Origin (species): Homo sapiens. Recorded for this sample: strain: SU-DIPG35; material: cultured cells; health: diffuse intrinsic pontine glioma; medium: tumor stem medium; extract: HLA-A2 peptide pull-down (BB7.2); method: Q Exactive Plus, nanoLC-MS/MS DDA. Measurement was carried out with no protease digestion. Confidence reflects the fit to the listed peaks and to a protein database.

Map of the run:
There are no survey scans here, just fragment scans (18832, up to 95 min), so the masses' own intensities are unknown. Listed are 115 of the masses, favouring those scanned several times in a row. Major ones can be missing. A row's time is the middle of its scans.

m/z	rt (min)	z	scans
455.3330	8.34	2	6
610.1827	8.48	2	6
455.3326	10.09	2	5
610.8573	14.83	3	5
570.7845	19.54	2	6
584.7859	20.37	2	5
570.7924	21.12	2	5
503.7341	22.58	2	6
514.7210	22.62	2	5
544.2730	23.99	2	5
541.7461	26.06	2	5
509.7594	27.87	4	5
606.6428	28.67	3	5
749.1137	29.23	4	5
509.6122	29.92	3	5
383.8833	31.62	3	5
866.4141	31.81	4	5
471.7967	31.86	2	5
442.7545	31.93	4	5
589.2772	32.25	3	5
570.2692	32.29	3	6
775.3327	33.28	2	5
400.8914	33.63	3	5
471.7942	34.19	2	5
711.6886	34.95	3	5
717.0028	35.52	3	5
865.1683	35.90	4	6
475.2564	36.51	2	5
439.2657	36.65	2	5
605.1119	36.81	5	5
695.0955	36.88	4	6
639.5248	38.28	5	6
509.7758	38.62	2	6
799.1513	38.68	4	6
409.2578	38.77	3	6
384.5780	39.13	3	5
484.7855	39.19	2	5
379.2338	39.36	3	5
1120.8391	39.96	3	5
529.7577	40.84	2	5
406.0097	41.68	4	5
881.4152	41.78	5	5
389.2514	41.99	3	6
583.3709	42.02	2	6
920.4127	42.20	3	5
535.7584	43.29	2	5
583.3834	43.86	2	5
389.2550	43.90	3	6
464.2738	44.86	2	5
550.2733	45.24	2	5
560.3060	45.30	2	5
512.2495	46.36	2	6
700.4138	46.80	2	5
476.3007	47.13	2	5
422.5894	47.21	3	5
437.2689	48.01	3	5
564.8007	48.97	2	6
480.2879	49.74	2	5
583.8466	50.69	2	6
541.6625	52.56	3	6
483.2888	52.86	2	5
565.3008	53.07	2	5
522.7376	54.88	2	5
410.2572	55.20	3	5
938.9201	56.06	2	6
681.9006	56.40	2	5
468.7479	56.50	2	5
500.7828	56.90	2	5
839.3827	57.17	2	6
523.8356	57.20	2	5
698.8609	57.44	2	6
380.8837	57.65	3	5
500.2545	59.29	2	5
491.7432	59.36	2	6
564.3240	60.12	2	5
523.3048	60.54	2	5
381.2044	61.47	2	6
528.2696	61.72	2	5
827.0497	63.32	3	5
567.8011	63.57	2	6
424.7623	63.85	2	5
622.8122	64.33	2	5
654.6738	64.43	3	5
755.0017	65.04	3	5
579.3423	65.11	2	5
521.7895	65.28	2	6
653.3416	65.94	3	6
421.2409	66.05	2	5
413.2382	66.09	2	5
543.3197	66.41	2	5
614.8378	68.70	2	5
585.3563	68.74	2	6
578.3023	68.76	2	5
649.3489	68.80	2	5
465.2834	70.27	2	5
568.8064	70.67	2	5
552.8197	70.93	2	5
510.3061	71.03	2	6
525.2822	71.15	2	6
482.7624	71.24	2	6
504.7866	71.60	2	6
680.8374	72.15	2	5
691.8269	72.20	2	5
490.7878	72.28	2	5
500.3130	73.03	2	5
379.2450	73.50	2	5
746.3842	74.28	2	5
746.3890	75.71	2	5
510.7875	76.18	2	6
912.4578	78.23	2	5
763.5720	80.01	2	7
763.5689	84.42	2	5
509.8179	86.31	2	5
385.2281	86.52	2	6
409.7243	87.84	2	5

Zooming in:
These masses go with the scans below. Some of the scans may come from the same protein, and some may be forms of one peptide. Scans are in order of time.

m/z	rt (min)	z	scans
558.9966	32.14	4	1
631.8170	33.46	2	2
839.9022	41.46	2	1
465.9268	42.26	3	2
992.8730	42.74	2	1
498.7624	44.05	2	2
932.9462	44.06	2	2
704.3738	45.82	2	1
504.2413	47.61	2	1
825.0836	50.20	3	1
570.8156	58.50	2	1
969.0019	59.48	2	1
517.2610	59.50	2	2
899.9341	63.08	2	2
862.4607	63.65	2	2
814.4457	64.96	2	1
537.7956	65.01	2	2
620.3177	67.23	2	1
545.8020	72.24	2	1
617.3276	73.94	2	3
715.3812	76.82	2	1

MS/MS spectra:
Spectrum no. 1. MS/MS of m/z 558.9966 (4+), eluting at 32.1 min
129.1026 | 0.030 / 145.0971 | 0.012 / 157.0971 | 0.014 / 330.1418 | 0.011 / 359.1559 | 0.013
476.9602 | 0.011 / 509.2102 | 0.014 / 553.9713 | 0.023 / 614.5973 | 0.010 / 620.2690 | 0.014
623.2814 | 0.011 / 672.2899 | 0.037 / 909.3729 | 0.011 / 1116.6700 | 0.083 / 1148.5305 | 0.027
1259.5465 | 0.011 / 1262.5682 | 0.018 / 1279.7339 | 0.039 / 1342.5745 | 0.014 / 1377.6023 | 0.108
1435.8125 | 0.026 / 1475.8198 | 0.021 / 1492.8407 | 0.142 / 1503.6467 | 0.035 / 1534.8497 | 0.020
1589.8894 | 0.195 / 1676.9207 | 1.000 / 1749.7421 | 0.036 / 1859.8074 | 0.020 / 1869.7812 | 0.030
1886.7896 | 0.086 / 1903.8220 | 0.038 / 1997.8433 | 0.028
Top candidate: DKDYHFKVDNDENEHQLS
ID confidence: 0.90
Protein: Nucleophosmin (NPM1, P06748)
Marked peaks: 1377.6023 (b_11), 1886.7896 (b_15), 672.2899 (b_16 3+), 1749.7421 (b_14), 1869.7812 (b_15-NH3), 1997.8433 (b_16-NH3), 1148.5305 (b_9), 1262.5682 (b_10), 359.1559 (b_3), 623.2814 (b_10-NH3 2+), 330.1418 (b_5 2+)

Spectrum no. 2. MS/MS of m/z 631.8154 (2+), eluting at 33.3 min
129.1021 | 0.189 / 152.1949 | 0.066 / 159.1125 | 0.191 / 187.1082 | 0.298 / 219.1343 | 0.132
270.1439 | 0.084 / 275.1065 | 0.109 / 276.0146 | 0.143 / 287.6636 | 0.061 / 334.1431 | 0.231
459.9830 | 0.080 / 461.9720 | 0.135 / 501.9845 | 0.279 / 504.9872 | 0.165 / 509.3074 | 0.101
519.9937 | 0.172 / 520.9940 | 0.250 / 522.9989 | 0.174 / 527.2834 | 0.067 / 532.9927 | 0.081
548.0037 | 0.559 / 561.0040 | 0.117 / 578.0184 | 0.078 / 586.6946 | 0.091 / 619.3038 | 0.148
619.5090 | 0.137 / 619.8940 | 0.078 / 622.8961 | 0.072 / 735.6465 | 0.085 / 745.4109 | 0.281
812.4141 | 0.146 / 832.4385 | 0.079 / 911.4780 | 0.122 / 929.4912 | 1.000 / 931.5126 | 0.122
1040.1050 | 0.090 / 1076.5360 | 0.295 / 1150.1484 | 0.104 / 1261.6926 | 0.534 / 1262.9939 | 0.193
Top candidate: SVM(+15.99)PSPKVSDTV
ID confidence: 0.99
Protein: Tubulin beta-2B chain (TUBB2B, Q9BVA1) (or a close relative)
Marked peaks: 929.4912 (b_9), 187.1082 (b_2), 1076.5360 (y_10), 745.4109 (y_7), 334.1431 (b_3), 159.1125 (a_2), 219.1343 (y_2), 911.4780 (b_9-H2O), 509.3074 (int PSPKV), 270.1439 (b_3-CH4SO), 832.4385 (y_8), 527.2834 (int PKVSD)

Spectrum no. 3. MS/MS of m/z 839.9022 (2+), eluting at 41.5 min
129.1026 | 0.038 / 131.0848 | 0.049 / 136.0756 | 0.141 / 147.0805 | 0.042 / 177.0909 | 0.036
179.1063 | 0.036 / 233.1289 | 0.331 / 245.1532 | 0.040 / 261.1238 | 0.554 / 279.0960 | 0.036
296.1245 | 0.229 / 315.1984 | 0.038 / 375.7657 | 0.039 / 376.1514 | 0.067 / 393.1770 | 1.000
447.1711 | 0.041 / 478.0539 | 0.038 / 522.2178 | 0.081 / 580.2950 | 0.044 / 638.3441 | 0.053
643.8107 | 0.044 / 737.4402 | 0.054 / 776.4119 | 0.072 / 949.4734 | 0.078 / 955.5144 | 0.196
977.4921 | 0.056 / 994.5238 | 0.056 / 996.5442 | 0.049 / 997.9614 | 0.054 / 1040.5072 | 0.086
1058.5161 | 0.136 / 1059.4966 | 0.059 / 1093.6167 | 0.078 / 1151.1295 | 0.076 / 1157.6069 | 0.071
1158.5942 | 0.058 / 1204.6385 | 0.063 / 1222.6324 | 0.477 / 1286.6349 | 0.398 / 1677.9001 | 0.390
Top candidate: M(+15.99)PSPKVSDTVVEPYN
ID confidence: 0.90
Protein: Tubulin beta-2B chain (TUBB2B, Q9BVA1) (or a close relative)
Marked peaks: 393.1770 (y_3), 261.1238 (int PY), 1222.6324 (b_12-CH4SO), 1286.6349 (b_12), 233.1289 (int PY-CO), 296.1245 (y_2), 136.0756 (imm. Y), 1058.5161 (b_10), 1040.5072 (b_10-H2O), 522.2178 (y_4), 1157.6069 (b_11), 376.1514 (y_3-NH3), 994.5238 (b_10-CH4SO), 638.3441 (b_6-H2O), 643.8107 (b_12 2+), 279.0960 (y_2-NH3)

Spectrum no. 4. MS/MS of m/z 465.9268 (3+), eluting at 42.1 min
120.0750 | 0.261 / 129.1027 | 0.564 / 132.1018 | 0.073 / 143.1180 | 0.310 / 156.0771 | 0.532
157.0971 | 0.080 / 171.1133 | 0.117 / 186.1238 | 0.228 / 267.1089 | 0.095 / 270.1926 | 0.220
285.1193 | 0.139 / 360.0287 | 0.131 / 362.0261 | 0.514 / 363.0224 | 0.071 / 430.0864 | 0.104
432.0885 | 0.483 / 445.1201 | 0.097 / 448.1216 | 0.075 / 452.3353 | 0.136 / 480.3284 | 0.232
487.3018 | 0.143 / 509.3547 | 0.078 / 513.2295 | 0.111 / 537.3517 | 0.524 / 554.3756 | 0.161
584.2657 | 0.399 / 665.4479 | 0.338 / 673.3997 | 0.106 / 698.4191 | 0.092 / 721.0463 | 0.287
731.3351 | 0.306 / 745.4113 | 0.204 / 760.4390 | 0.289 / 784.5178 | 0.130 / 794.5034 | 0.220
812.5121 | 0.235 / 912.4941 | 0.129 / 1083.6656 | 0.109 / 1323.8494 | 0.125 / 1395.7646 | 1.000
Top candidate: RIPLGKFAEVEH
ID confidence: 0.99
Protein: L-xylulose reductase (DCXR, Q7Z4W1)
Marked peaks: 1395.7646 (precursor), 156.0771 (y_1), 537.3517 (b_5), 584.2657 (y_5), 665.4479 (b_6), 731.3351 (y_6), 812.5121 (b_7), 480.3284 (b_4), 794.5034 (b_7-H2O), 270.1926 (b_2), 285.1193 (y_2), 452.3353 (a_4), 784.5178 (a_7), 513.2295 (y_4), 267.1089 (y_2-H2O), 509.3547 (a_5)

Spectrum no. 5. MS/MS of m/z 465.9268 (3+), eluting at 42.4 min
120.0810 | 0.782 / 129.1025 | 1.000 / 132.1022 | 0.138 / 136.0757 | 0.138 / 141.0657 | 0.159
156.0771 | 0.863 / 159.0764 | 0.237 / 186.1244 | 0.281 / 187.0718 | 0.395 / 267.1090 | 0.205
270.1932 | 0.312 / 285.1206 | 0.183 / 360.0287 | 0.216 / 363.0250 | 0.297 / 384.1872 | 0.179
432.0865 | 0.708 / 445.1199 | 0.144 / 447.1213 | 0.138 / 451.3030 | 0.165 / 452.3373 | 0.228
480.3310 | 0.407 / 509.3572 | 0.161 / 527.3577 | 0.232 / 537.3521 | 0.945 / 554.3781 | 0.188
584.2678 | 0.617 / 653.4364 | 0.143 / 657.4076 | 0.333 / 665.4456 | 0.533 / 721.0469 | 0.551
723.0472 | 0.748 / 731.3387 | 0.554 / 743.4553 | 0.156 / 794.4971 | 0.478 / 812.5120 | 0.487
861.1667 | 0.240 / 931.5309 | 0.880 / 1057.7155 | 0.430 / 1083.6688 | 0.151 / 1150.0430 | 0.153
The same precursor as scan 4 and at about the same time. Shared peaks include scan 4's b_4, b_5, b_6, b_7, y_1, y_2, y_5 and y_6.
Top candidate: RIPLGKFAEVEH
ID confidence: 0.99
Protein: L-xylulose reductase (DCXR, Q7Z4W1)
Marked peaks: 537.3521 (b_5), 156.0771 (y_1), 120.0810 (imm. F), 584.2678 (y_5), 731.3387 (y_6), 665.4456 (b_6), 812.5120 (b_7), 794.4971 (b_7-H2O), 480.3310 (b_4), 270.1932 (b_2), 186.1244 (int GK), 452.3373 (a_4), 267.1090 (y_2-H2O), 285.1206 (y_2), 384.1872 (y_3), 509.3572 (a_5)

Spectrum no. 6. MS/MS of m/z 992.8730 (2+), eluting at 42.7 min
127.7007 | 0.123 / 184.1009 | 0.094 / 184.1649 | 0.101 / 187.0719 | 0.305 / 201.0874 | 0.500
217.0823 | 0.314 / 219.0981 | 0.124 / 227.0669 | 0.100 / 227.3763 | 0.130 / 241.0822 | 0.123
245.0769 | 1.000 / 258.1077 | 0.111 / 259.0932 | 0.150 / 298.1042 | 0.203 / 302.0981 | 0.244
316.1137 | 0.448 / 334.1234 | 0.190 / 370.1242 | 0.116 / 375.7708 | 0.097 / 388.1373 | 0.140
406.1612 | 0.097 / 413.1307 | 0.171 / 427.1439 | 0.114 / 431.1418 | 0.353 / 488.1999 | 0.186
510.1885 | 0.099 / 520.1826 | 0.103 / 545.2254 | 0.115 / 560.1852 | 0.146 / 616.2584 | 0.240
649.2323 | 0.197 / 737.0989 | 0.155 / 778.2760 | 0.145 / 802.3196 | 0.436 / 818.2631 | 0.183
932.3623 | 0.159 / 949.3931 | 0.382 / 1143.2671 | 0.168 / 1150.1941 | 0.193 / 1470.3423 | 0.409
Top candidate: ATADEQGEFEEEEGEDEA
ID confidence: 0.99
Protein: Tubulin beta-2B chain (TUBB2B, Q9BVA1) (or a close relative)
Marked peaks: 201.0874 (y_2-H2O), 316.1137 (y_3-H2O), 802.3196 (b_8), 949.3931 (b_9), 431.1418 (int EGED), 302.0981 (int GED), 616.2584 (b_6), 649.2323 (y_6), 334.1234 (y_3), 488.1999 (b_5), 932.3623 (b_9-NH3), 778.2760 (y_7), 388.1373 (int EEE), 219.0981 (y_2), 370.1242 (int EEE-H2O), 406.1612 (int EFE)

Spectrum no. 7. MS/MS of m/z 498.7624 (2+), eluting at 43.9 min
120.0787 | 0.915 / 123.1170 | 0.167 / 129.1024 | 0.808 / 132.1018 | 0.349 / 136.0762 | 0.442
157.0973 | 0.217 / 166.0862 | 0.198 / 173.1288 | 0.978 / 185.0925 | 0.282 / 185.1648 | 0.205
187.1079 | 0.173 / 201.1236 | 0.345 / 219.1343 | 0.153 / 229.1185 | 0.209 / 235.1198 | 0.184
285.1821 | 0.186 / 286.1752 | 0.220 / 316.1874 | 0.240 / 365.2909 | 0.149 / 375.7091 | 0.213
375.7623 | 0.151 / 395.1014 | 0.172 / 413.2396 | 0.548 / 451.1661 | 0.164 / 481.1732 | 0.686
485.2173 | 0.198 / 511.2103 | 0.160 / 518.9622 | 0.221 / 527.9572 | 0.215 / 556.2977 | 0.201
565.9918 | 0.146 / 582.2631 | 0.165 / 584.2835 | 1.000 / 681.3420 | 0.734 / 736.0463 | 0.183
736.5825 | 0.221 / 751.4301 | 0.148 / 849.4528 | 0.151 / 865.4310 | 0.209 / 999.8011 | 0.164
Top candidate: SLM(+15.99)HVPPSL
ID confidence: 0.98
Protein: TIP41-like protein (TIPRL, O75663)
Marked peaks: 584.2835 (b_5), 173.1288 (a_2), 681.3420 (b_6), 413.2396 (y_4), 132.1018 (y_1), 201.1236 (b_2), 316.1874 (y_3), 865.4310 (b_8), 485.2173 (b_4), 219.1343 (y_2)

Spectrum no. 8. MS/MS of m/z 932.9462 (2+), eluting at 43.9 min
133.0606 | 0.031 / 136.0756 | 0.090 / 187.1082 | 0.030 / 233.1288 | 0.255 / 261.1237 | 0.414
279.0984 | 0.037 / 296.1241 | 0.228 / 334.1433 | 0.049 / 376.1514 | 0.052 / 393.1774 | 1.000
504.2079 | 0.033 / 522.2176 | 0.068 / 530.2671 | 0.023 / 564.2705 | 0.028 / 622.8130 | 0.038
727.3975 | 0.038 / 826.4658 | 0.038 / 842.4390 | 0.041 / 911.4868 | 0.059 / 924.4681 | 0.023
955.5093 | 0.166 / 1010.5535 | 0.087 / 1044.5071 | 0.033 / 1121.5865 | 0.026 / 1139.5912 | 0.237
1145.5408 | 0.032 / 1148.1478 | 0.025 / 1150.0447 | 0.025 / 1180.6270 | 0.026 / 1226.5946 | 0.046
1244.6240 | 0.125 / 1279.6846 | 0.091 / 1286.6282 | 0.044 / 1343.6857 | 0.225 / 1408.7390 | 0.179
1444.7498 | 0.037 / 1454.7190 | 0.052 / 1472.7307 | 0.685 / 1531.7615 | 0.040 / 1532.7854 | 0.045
Against scan 3, this peptide measures about 186.09 Da heavier. Shared peaks include scan 3's y_2, y_3 and y_4. Shifted by that mass: scan 3's b_10 to 1244.6240 (b_12 here), b_11 to 1343.6857 (b_13 here), b_12 to 1472.7307 (b_14 here).
Top candidate: SVM(+15.99)PSPKVSDTVVEPYN
ID confidence: 0.99
Protein: Tubulin beta-2B chain (TUBB2B, Q9BVA1) (or a close relative)
Marked peaks: 393.1774 (y_3), 1472.7307 (b_14), 261.1237 (int PY), 233.1288 (int PY-CO), 296.1241 (y_2), 1343.6857 (b_13), 1408.7390 (b_14-CH4SO), 1244.6240 (b_12), 1279.6846 (b_13-CH4SO), 136.0756 (imm. Y), 522.2176 (y_4), 376.1514 (y_3-NH3), 1454.7190 (b_14-H2O), 334.1433 (b_3), 842.4390 (b_8), 1531.7615 (y_14), 622.8130 (b_12 2+), 279.0984 (y_2-NH3), 504.2079 (y_4-H2O), 1044.5071 (b_10), 1145.5408 (b_11), 133.0606 (y_1), 187.1082 (b_2), 564.2705 (b_11-H2O 2+), 1180.6270 (b_12-CH4SO)

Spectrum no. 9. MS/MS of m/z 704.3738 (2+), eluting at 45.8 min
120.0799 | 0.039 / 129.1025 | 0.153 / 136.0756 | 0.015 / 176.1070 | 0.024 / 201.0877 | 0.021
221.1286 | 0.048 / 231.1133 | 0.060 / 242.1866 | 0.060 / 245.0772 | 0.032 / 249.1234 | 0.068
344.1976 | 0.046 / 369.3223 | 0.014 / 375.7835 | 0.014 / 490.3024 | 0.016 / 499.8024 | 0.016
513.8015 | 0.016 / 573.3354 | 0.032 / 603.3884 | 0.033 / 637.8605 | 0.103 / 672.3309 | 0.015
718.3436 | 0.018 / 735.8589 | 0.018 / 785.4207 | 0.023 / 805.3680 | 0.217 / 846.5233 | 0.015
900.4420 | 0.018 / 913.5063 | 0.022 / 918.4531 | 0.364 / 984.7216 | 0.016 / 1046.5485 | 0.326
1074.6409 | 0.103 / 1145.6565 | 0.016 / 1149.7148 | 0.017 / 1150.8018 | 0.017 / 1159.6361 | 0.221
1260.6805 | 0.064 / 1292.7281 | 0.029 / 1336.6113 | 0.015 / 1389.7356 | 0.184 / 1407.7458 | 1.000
Top candidate: FTLKISRVEAED
ID confidence: 0.99
Protein: Immunoglobulin kappa variable 2-40 (IGKV2-40, A0A087WW87) (or a close relative)
Marked peaks: 1407.7458 (precursor), 918.4531 (y_8), 1046.5485 (y_9), 1159.6361 (y_10), 805.3680 (y_7), 637.8605 (b_11 2+), 1074.6409 (b_9), 249.1234 (b_2), 1260.6805 (y_11), 231.1133 (b_2-H2O), 242.1866 (int LK), 221.1286 (a_2), 344.1976 (b_3-H2O), 120.0799 (imm. F), 603.3884 (b_5), 573.3354 (b_10 2+), 245.0772 (y_2-H2O), 201.0877 (int EA), 718.3436 (y_6), 900.4420 (y_8-H2O), 1145.6565 (b_10), 490.3024 (b_4), 846.5233 (b_7)

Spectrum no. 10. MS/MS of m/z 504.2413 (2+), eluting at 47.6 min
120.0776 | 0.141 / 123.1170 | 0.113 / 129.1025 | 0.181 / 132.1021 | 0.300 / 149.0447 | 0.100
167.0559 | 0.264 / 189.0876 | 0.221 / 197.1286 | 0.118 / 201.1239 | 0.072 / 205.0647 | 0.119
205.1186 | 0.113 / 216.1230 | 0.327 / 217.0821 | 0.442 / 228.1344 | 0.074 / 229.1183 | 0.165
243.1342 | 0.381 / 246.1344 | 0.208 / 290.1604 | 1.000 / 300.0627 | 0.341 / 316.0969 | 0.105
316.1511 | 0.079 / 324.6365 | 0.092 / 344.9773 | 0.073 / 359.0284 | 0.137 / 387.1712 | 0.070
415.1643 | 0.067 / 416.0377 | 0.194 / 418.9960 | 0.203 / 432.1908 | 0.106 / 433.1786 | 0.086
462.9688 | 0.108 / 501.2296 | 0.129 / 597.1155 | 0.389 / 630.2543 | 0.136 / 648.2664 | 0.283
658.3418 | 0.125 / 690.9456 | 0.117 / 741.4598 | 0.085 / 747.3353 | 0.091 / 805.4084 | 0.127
Top candidate: SEVQGM(+15.99)VEL
ID confidence: 0.99
Protein: Ubiquitin-like modifier-activating enzyme 1 (UBA1, P22314)
Marked peaks: 217.0821 (b_2), 243.1342 (y_2-H2O), 132.1021 (y_1), 648.2664 (b_6), 189.0876 (a_2), 630.2543 (b_6-H2O), 501.2296 (b_5), 432.1908 (int VQGM(+15.99)), 747.3353 (b_7), 433.1786 (int GM(+15.99)VE), 316.1511 (b_3)

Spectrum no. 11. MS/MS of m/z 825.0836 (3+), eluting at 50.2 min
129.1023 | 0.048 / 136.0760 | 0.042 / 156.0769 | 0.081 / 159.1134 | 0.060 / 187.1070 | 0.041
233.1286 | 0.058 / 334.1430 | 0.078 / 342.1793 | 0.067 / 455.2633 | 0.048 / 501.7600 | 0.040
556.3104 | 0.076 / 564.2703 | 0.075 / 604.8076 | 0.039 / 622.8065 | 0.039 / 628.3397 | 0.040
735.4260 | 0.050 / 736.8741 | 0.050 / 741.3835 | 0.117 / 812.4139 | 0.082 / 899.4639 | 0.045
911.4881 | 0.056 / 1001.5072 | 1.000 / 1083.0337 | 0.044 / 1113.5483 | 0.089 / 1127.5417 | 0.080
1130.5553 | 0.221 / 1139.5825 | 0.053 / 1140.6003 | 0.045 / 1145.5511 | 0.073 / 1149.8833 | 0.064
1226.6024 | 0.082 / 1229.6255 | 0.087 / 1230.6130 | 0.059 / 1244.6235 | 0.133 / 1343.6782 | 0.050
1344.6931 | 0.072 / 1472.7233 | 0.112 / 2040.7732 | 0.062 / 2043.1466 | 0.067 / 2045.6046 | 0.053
Against scan 8, the neutral mass is about 608.35 Da heavier. Shared peaks include scan 8's b_2, b_3, b_11, b_12, b_12 2+, b_13 and b_14. Moved by the same mass: that scan's y_3 to 1001.5072 (y_9 here), y_4 to 1130.5553 (y_10 here).
Top candidate: SVM(+15.99)PSPKVSDTVVEPYNATLSVH
ID confidence: 0.99
Protein: Tubulin beta-2B chain (TUBB2B, Q9BVA1) (or a close relative)
Marked peaks: 1001.5072 (y_9), 1130.5553 (y_10), 1244.6235 (b_12), 741.3835 (y_7), 1472.7233 (b_14), 1229.6255 (y_11), 1226.6024 (b_12-H2O), 156.0769 (y_1), 1127.5417 (b_11-H2O), 334.1430 (b_3), 556.3104 (y_5), 564.2703 (b_11-H2O 2+), 1145.5511 (b_11), 1344.6931 (b_13 13C), 342.1793 (y_3), 159.1134 (a_2), 736.8741 (b_14 2+), 1343.6782 (b_13), 455.2633 (y_4), 136.0760 (imm. Y), 187.1070 (b_2), 622.8065 (b_12 2+)

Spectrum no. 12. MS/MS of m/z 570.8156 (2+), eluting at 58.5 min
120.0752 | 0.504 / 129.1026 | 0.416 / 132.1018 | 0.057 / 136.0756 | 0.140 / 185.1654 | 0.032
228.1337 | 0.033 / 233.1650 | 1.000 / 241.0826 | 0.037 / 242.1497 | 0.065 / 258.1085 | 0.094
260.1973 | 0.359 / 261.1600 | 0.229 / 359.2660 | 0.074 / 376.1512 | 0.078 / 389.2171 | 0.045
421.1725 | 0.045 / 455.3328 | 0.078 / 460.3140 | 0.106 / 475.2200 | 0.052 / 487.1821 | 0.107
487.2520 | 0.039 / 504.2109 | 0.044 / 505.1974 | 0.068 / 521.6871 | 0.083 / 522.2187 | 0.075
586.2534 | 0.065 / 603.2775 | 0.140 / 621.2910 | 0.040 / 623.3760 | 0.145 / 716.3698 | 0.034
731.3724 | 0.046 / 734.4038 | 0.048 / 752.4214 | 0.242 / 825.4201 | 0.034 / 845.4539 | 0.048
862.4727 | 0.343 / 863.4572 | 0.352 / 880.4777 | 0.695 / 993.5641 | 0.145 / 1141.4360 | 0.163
Top candidate: FLQEYTVKL
ID confidence: 0.99
Protein: Glutathione S-transferase A4 (GSTA4, O15217)
Marked peaks: 233.1650 (a_2), 880.4777 (y_7), 260.1973 (y_2), 863.4572 (y_7-NH3), 862.4727 (y_7-H2O), 752.4214 (y_6), 261.1600 (b_2), 623.3760 (y_5), 993.5641 (y_8), 136.0756 (imm. Y), 460.3140 (y_4), 258.1085 (int QE), 522.2187 (int QEYT), 359.2660 (y_3), 242.1497 (int LQ), 132.1018 (y_1), 734.4038 (y_6-H2O), 389.2171 (b_3), 421.1725 (int QEY)

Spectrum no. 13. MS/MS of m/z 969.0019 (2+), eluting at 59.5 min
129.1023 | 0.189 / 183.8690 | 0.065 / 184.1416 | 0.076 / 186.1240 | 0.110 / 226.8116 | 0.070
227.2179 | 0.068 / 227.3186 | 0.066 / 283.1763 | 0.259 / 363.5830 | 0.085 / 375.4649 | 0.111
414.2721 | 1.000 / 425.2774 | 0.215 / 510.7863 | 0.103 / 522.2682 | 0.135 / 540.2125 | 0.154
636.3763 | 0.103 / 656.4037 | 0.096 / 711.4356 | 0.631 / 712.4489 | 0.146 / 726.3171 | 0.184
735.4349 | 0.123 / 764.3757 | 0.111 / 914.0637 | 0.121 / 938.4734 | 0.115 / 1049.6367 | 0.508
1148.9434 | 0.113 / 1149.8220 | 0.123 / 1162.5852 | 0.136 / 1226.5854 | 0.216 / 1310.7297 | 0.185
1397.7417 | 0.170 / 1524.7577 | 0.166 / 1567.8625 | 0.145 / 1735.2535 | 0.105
Top candidate: GPNTGLSGGM(+15.99)PGALPSLPGKI
ID confidence: 0.90
Protein: Mitochondrial import receptor subunit TOM22 homolog (TOMM22, Q9NS69)
Marked peaks: 414.2721 (y_4), 711.4356 (y_7), 1049.6367 (y_11), 283.1763 (int PGK), 1226.5854 (b_14), 1310.7297 (y_14), 1397.7417 (y_15), 1567.8625 (y_17), 1162.5852 (b_14-CH4SO), 522.2682 (b_6-H2O), 186.1240 (int GK)

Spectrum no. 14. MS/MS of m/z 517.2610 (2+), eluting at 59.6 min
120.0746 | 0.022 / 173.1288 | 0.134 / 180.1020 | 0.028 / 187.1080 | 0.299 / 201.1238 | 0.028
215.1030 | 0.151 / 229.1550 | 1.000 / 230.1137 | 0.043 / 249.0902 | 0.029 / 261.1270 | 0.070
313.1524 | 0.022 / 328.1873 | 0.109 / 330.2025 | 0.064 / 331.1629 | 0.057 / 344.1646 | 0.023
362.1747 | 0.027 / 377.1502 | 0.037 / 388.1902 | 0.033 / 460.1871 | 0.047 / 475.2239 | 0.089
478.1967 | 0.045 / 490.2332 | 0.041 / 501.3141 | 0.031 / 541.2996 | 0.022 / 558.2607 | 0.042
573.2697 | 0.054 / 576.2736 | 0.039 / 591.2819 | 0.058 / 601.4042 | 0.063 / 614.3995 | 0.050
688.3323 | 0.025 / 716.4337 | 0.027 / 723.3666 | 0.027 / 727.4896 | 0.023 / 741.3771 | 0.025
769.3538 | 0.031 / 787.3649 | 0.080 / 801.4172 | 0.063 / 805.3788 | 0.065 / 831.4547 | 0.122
Top candidate: DIVM(+15.99)TQTPL
ID confidence: 0.98
Protein: Immunoglobulin kappa variable 2-40 (IGKV2-40, A0A087WW87) (or a close relative)
Marked peaks: 229.1550 (y_2), 328.1873 (b_3), 475.2239 (b_4), 787.3649 (b_7-H2O), 805.3788 (b_7), 330.2025 (y_3), 331.1629 (int TQT), 478.1967 (int M(+15.99)TQT), 230.1137 (int TQ), 558.2607 (b_5-H2O), 576.2736 (b_5), 377.1502 (int M(+15.99)TQ), 249.0902 (int M(+15.99)T), 201.1238 (a_2), 741.3771 (b_7-CH4SO), 688.3323 (y_6-H2O), 313.1524 (int TQT-H2O), 541.2996 (y_5-H2O)

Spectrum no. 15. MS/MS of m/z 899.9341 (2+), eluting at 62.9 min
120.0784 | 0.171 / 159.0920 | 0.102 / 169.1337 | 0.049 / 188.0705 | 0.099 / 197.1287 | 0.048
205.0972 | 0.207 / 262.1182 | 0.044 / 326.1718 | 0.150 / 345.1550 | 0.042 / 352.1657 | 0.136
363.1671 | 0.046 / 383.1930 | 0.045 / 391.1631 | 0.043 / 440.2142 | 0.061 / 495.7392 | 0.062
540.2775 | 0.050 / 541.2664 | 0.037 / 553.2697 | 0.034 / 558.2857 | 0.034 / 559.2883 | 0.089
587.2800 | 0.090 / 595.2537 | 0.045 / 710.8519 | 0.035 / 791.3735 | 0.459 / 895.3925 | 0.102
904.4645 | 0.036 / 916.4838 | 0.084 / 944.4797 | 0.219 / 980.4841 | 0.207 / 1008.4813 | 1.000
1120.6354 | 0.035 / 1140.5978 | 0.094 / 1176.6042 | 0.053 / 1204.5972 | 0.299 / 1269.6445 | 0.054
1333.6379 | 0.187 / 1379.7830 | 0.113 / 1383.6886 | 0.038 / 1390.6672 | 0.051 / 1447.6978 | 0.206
Top candidate: RSGM(+15.99)TTGSTLPVEGGFW
ID confidence: 0.99
Protein: L-xylulose reductase (DCXR, Q7Z4W1)
Marked peaks: 1008.4813 (b_10), 791.3735 (y_7), 1204.5972 (b_12), 944.4797 (b_10-CH4SO), 980.4841 (a_10), 205.0972 (y_1), 1447.6978 (b_15), 1333.6379 (b_13), 120.0784 (imm. F), 326.1718 (int PVE), 352.1657 (y_2), 159.0920 (imm. W), 895.3925 (b_9), 1140.5978 (b_12-CH4SO), 587.2800 (int PVEGGF), 495.7392 (b_10-H2O 2+), 440.2142 (int PVEGG), 1269.6445 (b_13-CH4SO), 1176.6042 (a_12), 1390.6672 (b_14), 169.1337 (int PV-CO), 197.1287 (int PV), 595.2537 (y_5), 383.1930 (int PVEG), 262.1182 (int GGF), 391.1631 (int EGGF), 1383.6886 (b_15-CH4SO), 904.4645 (y_8), 553.2697 (b_11 2+)

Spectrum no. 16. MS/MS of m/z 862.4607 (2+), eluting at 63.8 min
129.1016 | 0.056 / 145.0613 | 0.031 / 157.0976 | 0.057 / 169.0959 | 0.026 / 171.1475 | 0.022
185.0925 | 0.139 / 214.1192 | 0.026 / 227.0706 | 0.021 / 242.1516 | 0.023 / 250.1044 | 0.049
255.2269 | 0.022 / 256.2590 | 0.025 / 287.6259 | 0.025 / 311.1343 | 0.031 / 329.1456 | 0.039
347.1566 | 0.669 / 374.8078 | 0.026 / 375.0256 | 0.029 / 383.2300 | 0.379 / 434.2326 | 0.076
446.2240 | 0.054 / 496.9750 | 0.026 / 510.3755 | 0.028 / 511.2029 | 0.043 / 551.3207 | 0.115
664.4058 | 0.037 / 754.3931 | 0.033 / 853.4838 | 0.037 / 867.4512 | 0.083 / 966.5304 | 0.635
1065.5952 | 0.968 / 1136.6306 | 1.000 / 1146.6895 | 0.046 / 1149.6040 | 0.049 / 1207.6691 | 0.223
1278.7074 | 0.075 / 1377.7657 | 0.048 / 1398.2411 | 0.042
Top candidate: (+42.01)-AASKPVEAAVVAAAVPSSG
ID confidence: 0.99
Protein: Mitochondrial import receptor subunit TOM70 (TOMM70, O94826)
Marked peaks: 1136.6306 (b_12), 1065.5952 (b_11), 347.1566 (y_4), 966.5304 (b_10), 1207.6691 (b_13), 185.0925 (b_2), 867.4512 (b_9), 434.2326 (b_9 2+), 1278.7074 (b_14), 157.0976 (a_2), 446.2240 (y_5), 250.1044 (y_3), 1377.7657 (b_15), 329.1456 (y_4-H2O), 145.0613 (y_2-H2O), 214.1192 (int AAA), 242.1516 (int AAV)

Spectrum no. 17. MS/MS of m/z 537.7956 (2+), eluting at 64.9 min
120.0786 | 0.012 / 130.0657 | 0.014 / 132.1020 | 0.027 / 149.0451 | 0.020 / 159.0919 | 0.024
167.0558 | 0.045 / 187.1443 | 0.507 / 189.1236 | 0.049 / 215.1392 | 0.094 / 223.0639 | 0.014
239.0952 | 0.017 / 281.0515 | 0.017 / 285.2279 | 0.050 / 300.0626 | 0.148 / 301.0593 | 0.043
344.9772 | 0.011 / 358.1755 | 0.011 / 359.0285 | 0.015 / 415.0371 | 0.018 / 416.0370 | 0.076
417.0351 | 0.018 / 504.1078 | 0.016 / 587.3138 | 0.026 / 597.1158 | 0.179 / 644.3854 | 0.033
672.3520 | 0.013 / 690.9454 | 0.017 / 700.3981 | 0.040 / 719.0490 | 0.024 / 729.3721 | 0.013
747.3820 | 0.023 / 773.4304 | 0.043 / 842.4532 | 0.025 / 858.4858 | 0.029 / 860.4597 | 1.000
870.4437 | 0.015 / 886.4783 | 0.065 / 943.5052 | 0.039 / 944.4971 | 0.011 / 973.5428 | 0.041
Top candidate: TLSERLWGL
ID confidence: 0.99
Protein: Mitochondrial import receptor subunit TOM22 homolog (TOMM22, Q9NS69)
Marked peaks: 860.4597 (y_7), 187.1443 (a_2), 215.1392 (b_2), 886.4783 (b_7), 189.1236 (y_2), 773.4304 (y_6), 973.5428 (y_8), 700.3981 (b_6), 943.5052 (b_8), 644.3854 (y_5), 858.4858 (a_7), 132.1020 (y_1), 587.3138 (b_5), 842.4532 (y_7-H2O), 159.0919 (imm. W)

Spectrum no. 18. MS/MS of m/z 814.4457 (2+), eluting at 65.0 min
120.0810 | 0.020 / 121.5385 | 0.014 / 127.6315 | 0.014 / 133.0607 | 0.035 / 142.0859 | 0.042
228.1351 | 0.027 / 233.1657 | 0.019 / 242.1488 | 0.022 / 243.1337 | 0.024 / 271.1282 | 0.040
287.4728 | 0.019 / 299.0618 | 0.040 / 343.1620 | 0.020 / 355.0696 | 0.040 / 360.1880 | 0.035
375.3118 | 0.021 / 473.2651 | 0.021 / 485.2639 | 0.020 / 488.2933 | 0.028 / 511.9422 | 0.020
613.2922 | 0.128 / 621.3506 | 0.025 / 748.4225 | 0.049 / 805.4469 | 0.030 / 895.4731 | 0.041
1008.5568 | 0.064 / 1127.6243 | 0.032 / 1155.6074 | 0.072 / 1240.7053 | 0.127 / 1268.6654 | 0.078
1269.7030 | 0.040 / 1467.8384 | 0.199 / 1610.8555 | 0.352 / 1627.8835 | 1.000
Top candidate: (+42.01)-VEADRPGKLFIGGLN
ID confidence: 0.99
Protein: RNA-binding motif protein, X chromosome (RBMX, P38159) (or a close relative)
Marked peaks: 1627.8835 (precursor), 613.2922 (b_5), 1155.6074 (b_10), 1008.5568 (b_9), 748.4225 (b_14 2+), 142.0859 (b_1), 895.4731 (b_8), 271.1282 (b_2), 1269.7030 (y_12-NH3), 360.1880 (y_4), 133.0607 (y_1), 1127.6243 (a_10), 805.4469 (precursor-H2O 2+), 228.1351 (y_2-H2O), 243.1337 (a_2), 473.2651 (y_5), 120.0810 (imm. F), 343.1620 (y_4-NH3)

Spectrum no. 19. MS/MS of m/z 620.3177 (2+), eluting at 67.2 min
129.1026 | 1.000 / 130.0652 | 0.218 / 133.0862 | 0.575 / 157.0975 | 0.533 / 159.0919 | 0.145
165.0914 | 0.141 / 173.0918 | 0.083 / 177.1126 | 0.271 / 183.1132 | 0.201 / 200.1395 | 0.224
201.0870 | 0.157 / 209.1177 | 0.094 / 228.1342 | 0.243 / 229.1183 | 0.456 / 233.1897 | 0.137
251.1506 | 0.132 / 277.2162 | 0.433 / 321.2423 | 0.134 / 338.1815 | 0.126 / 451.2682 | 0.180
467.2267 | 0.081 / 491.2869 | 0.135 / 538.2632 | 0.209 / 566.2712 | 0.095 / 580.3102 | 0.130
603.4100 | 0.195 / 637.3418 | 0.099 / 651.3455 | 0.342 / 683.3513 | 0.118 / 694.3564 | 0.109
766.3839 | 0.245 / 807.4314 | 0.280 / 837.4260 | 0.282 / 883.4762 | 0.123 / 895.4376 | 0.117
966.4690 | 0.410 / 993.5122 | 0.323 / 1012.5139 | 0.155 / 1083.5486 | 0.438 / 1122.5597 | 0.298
Top candidate: GVAESIHLWEV
ID confidence: 0.99
Protein: WD repeat-containing protein 18 (WDR18, Q9BV38)
Marked peaks: 129.1026 (a_2), 157.0975 (b_2), 229.1183 (y_2-H2O), 1083.5486 (y_9), 993.5122 (b_9), 1122.5597 (b_10), 807.4314 (b_8), 228.1342 (b_3), 200.1395 (a_3), 451.2682 (int SIHL), 201.0870 (int AE), 1012.5139 (y_8), 159.0919 (imm. W), 251.1506 (int IH), 338.1815 (int SIH), 883.4762 (y_7), 683.3513 (y_5), 694.3564 (b_7), 566.2712 (int HLWE), 173.0918 (int AE-CO), 467.2267 (int ESIH)

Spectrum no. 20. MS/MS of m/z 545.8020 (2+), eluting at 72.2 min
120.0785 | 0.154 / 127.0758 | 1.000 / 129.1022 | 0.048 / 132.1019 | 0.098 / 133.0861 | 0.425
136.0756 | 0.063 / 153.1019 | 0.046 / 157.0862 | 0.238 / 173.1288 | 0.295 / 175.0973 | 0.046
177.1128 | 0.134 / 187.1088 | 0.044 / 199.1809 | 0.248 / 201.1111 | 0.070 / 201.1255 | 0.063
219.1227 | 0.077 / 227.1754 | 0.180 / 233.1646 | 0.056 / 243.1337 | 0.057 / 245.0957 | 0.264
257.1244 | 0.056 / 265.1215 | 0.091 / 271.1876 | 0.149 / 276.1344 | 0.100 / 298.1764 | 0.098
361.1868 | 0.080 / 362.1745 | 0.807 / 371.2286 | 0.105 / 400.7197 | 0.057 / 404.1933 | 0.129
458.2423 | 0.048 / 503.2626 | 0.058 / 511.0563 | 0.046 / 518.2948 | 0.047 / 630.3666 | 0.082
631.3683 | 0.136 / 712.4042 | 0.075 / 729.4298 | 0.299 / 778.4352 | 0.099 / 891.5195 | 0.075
Top candidate: LLFQQVPM(+15.99)V
ID confidence: 0.99
Protein: Glutathione S-transferase A4 (GSTA4, O15217) (or a close relative)
Marked peaks: 362.1745 (y_3), 729.4298 (b_6), 199.1809 (a_2), 227.1754 (b_2), 120.0785 (imm. F), 404.1933 (int FQQ), 298.1764 (y_3-CH4SO), 265.1215 (y_2), 630.3666 (b_5), 712.4042 (b_6-NH3), 201.1255 (y_2-CH4SO), 503.2626 (int FQQV)

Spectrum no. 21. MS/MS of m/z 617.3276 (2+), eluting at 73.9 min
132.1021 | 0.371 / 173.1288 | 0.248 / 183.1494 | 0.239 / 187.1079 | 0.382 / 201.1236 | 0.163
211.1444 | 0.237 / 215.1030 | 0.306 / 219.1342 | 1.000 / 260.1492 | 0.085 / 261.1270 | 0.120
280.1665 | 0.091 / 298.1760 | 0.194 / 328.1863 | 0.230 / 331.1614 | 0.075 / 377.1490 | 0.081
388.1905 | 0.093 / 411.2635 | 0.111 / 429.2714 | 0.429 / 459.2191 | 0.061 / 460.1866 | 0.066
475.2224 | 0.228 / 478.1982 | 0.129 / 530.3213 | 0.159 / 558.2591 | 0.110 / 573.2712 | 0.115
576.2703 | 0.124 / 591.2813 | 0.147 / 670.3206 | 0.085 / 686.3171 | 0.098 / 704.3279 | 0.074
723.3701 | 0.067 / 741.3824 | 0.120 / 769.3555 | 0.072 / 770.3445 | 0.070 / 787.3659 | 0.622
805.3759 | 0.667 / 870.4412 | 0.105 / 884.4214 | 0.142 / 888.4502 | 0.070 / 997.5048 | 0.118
Compared with scan 14, this peptide measures about 200.13 Da heavier. Recurring here: that scan's b_3, b_4, b_5 and b_7.
Top candidate: DIVM(+15.99)TQTPLSL
ID confidence: 0.98
Protein: Immunoglobulin kappa variable 2-40 (IGKV2-40, A0A087WW87) (or a close relative)
Marked peaks: 219.1342 (y_2), 805.3759 (b_7), 787.3659 (b_7-H2O), 429.2714 (y_4), 132.1021 (y_1), 183.1494 (int PL-CO), 211.1444 (int PL), 328.1863 (b_3), 475.2224 (b_4), 298.1760 (int PLS), 201.1236 (a_2), 530.3213 (y_5), 884.4214 (b_8-H2O), 478.1982 (int M(+15.99)TQT), 576.2703 (b_5), 741.3824 (b_7-CH4SO), 997.5048 (b_9-H2O), 411.2635 (y_4-H2O), 558.2591 (b_5-H2O), 686.3171 (b_6-H2O), 280.1665 (int PLS-H2O), 377.1490 (int M(+15.99)TQ), 331.1614 (int TQT), 704.3279 (b_6), 888.4502 (y_8-H2O)

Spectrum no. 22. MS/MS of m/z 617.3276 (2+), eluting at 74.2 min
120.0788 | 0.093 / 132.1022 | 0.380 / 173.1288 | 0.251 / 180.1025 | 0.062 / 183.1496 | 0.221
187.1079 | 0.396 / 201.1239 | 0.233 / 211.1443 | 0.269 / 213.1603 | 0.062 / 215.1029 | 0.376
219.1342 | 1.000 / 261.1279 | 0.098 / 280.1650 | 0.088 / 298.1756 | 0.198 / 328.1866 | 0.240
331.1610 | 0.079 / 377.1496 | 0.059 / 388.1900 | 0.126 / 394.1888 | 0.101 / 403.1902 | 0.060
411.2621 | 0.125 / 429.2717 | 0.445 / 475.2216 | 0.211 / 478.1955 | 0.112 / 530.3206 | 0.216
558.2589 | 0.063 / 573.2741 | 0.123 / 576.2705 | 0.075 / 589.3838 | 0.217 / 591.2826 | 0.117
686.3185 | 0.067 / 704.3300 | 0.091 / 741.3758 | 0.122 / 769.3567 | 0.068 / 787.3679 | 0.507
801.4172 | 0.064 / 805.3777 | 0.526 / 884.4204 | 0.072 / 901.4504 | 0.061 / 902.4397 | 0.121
The same precursor as scan 21 and at about the same time. Shared peaks include scan 21's b_4, b_5, b_6, b_7, y_1, y_2, y_4 and y_5.
Top candidate: DIVM(+15.99)TQTPLSL
ID confidence: 0.98
Protein: Immunoglobulin kappa variable 2-40 (IGKV2-40, A0A087WW87) (or a close relative)
Marked peaks: 219.1342 (y_2), 805.3777 (b_7), 787.3679 (b_7-H2O), 429.2717 (y_4), 132.1022 (y_1), 211.1443 (int PL), 328.1866 (b_3), 201.1239 (a_2), 183.1496 (int PL-CO), 530.3206 (y_5), 475.2216 (b_4), 298.1756 (int PLS), 411.2621 (y_4-H2O), 741.3758 (b_7-CH4SO), 478.1955 (int M(+15.99)TQT), 704.3300 (b_6), 280.1650 (int PLS-H2O), 331.1610 (int TQT), 576.2705 (b_5), 884.4204 (b_8-H2O), 686.3185 (b_6-H2O), 558.2589 (b_5-H2O), 213.1603 (int IV), 377.1496 (int M(+15.99)TQ)

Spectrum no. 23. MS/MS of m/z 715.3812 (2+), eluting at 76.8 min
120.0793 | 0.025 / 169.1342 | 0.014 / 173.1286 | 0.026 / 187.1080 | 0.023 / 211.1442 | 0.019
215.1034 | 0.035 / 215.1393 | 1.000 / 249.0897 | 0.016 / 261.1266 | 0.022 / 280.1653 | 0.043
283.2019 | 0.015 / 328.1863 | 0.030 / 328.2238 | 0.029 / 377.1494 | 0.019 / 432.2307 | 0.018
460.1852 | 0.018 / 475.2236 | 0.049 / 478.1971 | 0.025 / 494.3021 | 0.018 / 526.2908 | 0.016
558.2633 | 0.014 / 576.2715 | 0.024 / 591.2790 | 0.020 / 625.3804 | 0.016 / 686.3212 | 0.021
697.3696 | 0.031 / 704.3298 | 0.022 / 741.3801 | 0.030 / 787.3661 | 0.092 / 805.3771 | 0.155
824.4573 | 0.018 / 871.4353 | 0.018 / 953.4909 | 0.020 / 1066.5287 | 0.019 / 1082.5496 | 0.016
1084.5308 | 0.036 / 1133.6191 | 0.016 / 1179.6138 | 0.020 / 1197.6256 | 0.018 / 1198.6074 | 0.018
Compared with scan 21, the neutral mass is about 196.11 Da heavier. Shared peaks include that scan's b_3, b_4, b_5, b_6 and b_7.
Top candidate: DIVM(+15.99)TQTPLSLPV
ID confidence: 0.99
Protein: Immunoglobulin kappa variable 2-40 (IGKV2-40, A0A087WW87)
Marked peaks: 215.1393 (y_2), 805.3771 (b_7), 787.3661 (b_7-H2O), 475.2236 (b_4), 1084.5308 (b_10-H2O), 741.3801 (b_7-CH4SO), 328.1863 (b_3), 328.2238 (y_3), 478.1971 (int M(+15.99)TQT), 576.2715 (b_5), 704.3298 (b_6), 686.3212 (b_6-H2O), 211.1442 (int PL), 377.1494 (int M(+15.99)TQ), 1197.6256 (b_11-H2O), 1198.6074 (b_11-NH3), 249.0897 (int M(+15.99)T), 558.2633 (b_5-H2O)

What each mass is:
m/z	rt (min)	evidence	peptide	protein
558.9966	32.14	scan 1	DKDYHFKVDNDENEHQLS	NPM1
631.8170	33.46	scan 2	SVM(+15.99)PSPKVSDTV	TUBB2B (or a close relative)
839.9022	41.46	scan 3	M(+15.99)PSPKVSDTVVEPYN	TUBB2B (or a close relative)
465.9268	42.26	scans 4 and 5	RIPLGKFAEVEH	DCXR
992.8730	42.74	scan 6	ATADEQGEFEEEEGEDEA	TUBB2B (or a close relative)
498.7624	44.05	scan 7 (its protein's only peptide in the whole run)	SLM(+15.99)HVPPSL	TIPRL (rests on one peptide)
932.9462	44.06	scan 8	SVM(+15.99)PSPKVSDTVVEPYN	TUBB2B (or a close relative)
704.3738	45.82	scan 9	FTLKISRVEAED	IGKV2-40 (or a close relative)
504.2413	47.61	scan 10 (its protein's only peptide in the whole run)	SEVQGM(+15.99)VEL	UBA1 (rests on one peptide)
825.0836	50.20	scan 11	SVM(+15.99)PSPKVSDTVVEPYNATLSVH	TUBB2B (or a close relative)
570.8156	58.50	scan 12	FLQEYTVKL	GSTA4
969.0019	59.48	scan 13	GPNTGLSGGM(+15.99)PGALPSLPGKI	TOMM22
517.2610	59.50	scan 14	DIVM(+15.99)TQTPL	IGKV2-40 (or a close relative)
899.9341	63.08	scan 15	RSGM(+15.99)TTGSTLPVEGGFW	DCXR
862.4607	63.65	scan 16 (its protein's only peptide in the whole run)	(+42.01)-AASKPVEAAVVAAAVPSSG	TOMM70 (rests on one peptide)
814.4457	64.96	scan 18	(+42.01)-VEADRPGKLFIGGLN	RBMX (or a close relative)
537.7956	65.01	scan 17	TLSERLWGL	TOMM22
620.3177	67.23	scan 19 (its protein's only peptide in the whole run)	GVAESIHLWEV	WDR18 (rests on one peptide)
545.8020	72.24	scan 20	LLFQQVPM(+15.99)V	GSTA4 (or a close relative)
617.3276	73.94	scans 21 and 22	DIVM(+15.99)TQTPLSL	IGKV2-40 (or a close relative)
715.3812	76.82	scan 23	DIVM(+15.99)TQTPLSLPV	IGKV2-40

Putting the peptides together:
- Scans 2, 3, 6, 8 and 11: 5 peptides of Tubulin beta-2B chain (TUBB2B, Q9BVA1). These scans cover residues 168-190 and 428-445 of its 445 residues. Each could also come from a close relative.
- Scans 4, 5 and 15: 2 peptides of L-xylulose reductase (DCXR, Q7Z4W1). These scans cover residues 203-214 and 226-242 of its 244 residues.
- Scans 9, 14, 21, 22 and 23: 4 peptides of Immunoglobulin kappa variable 2-40 (IGKV2-40, A0A087WW87). These scans cover residues 21-33 and 97-108 of its 121 residues. 3 of the peptides could also come from a close relative.
- Scans 12 and 20: 2 peptides of Glutathione S-transferase A4 (GSTA4, O15217). These scans cover residues 50-58 and 180-188 of its 222 residues. 1 of the peptides could also come from a close relative.
- Scans 13 and 17: 2 peptides of Mitochondrial import receptor subunit TOM22 homolog (TOMM22, Q9NS69). These scans cover residues 43-51 and 122-142 of its 142 residues.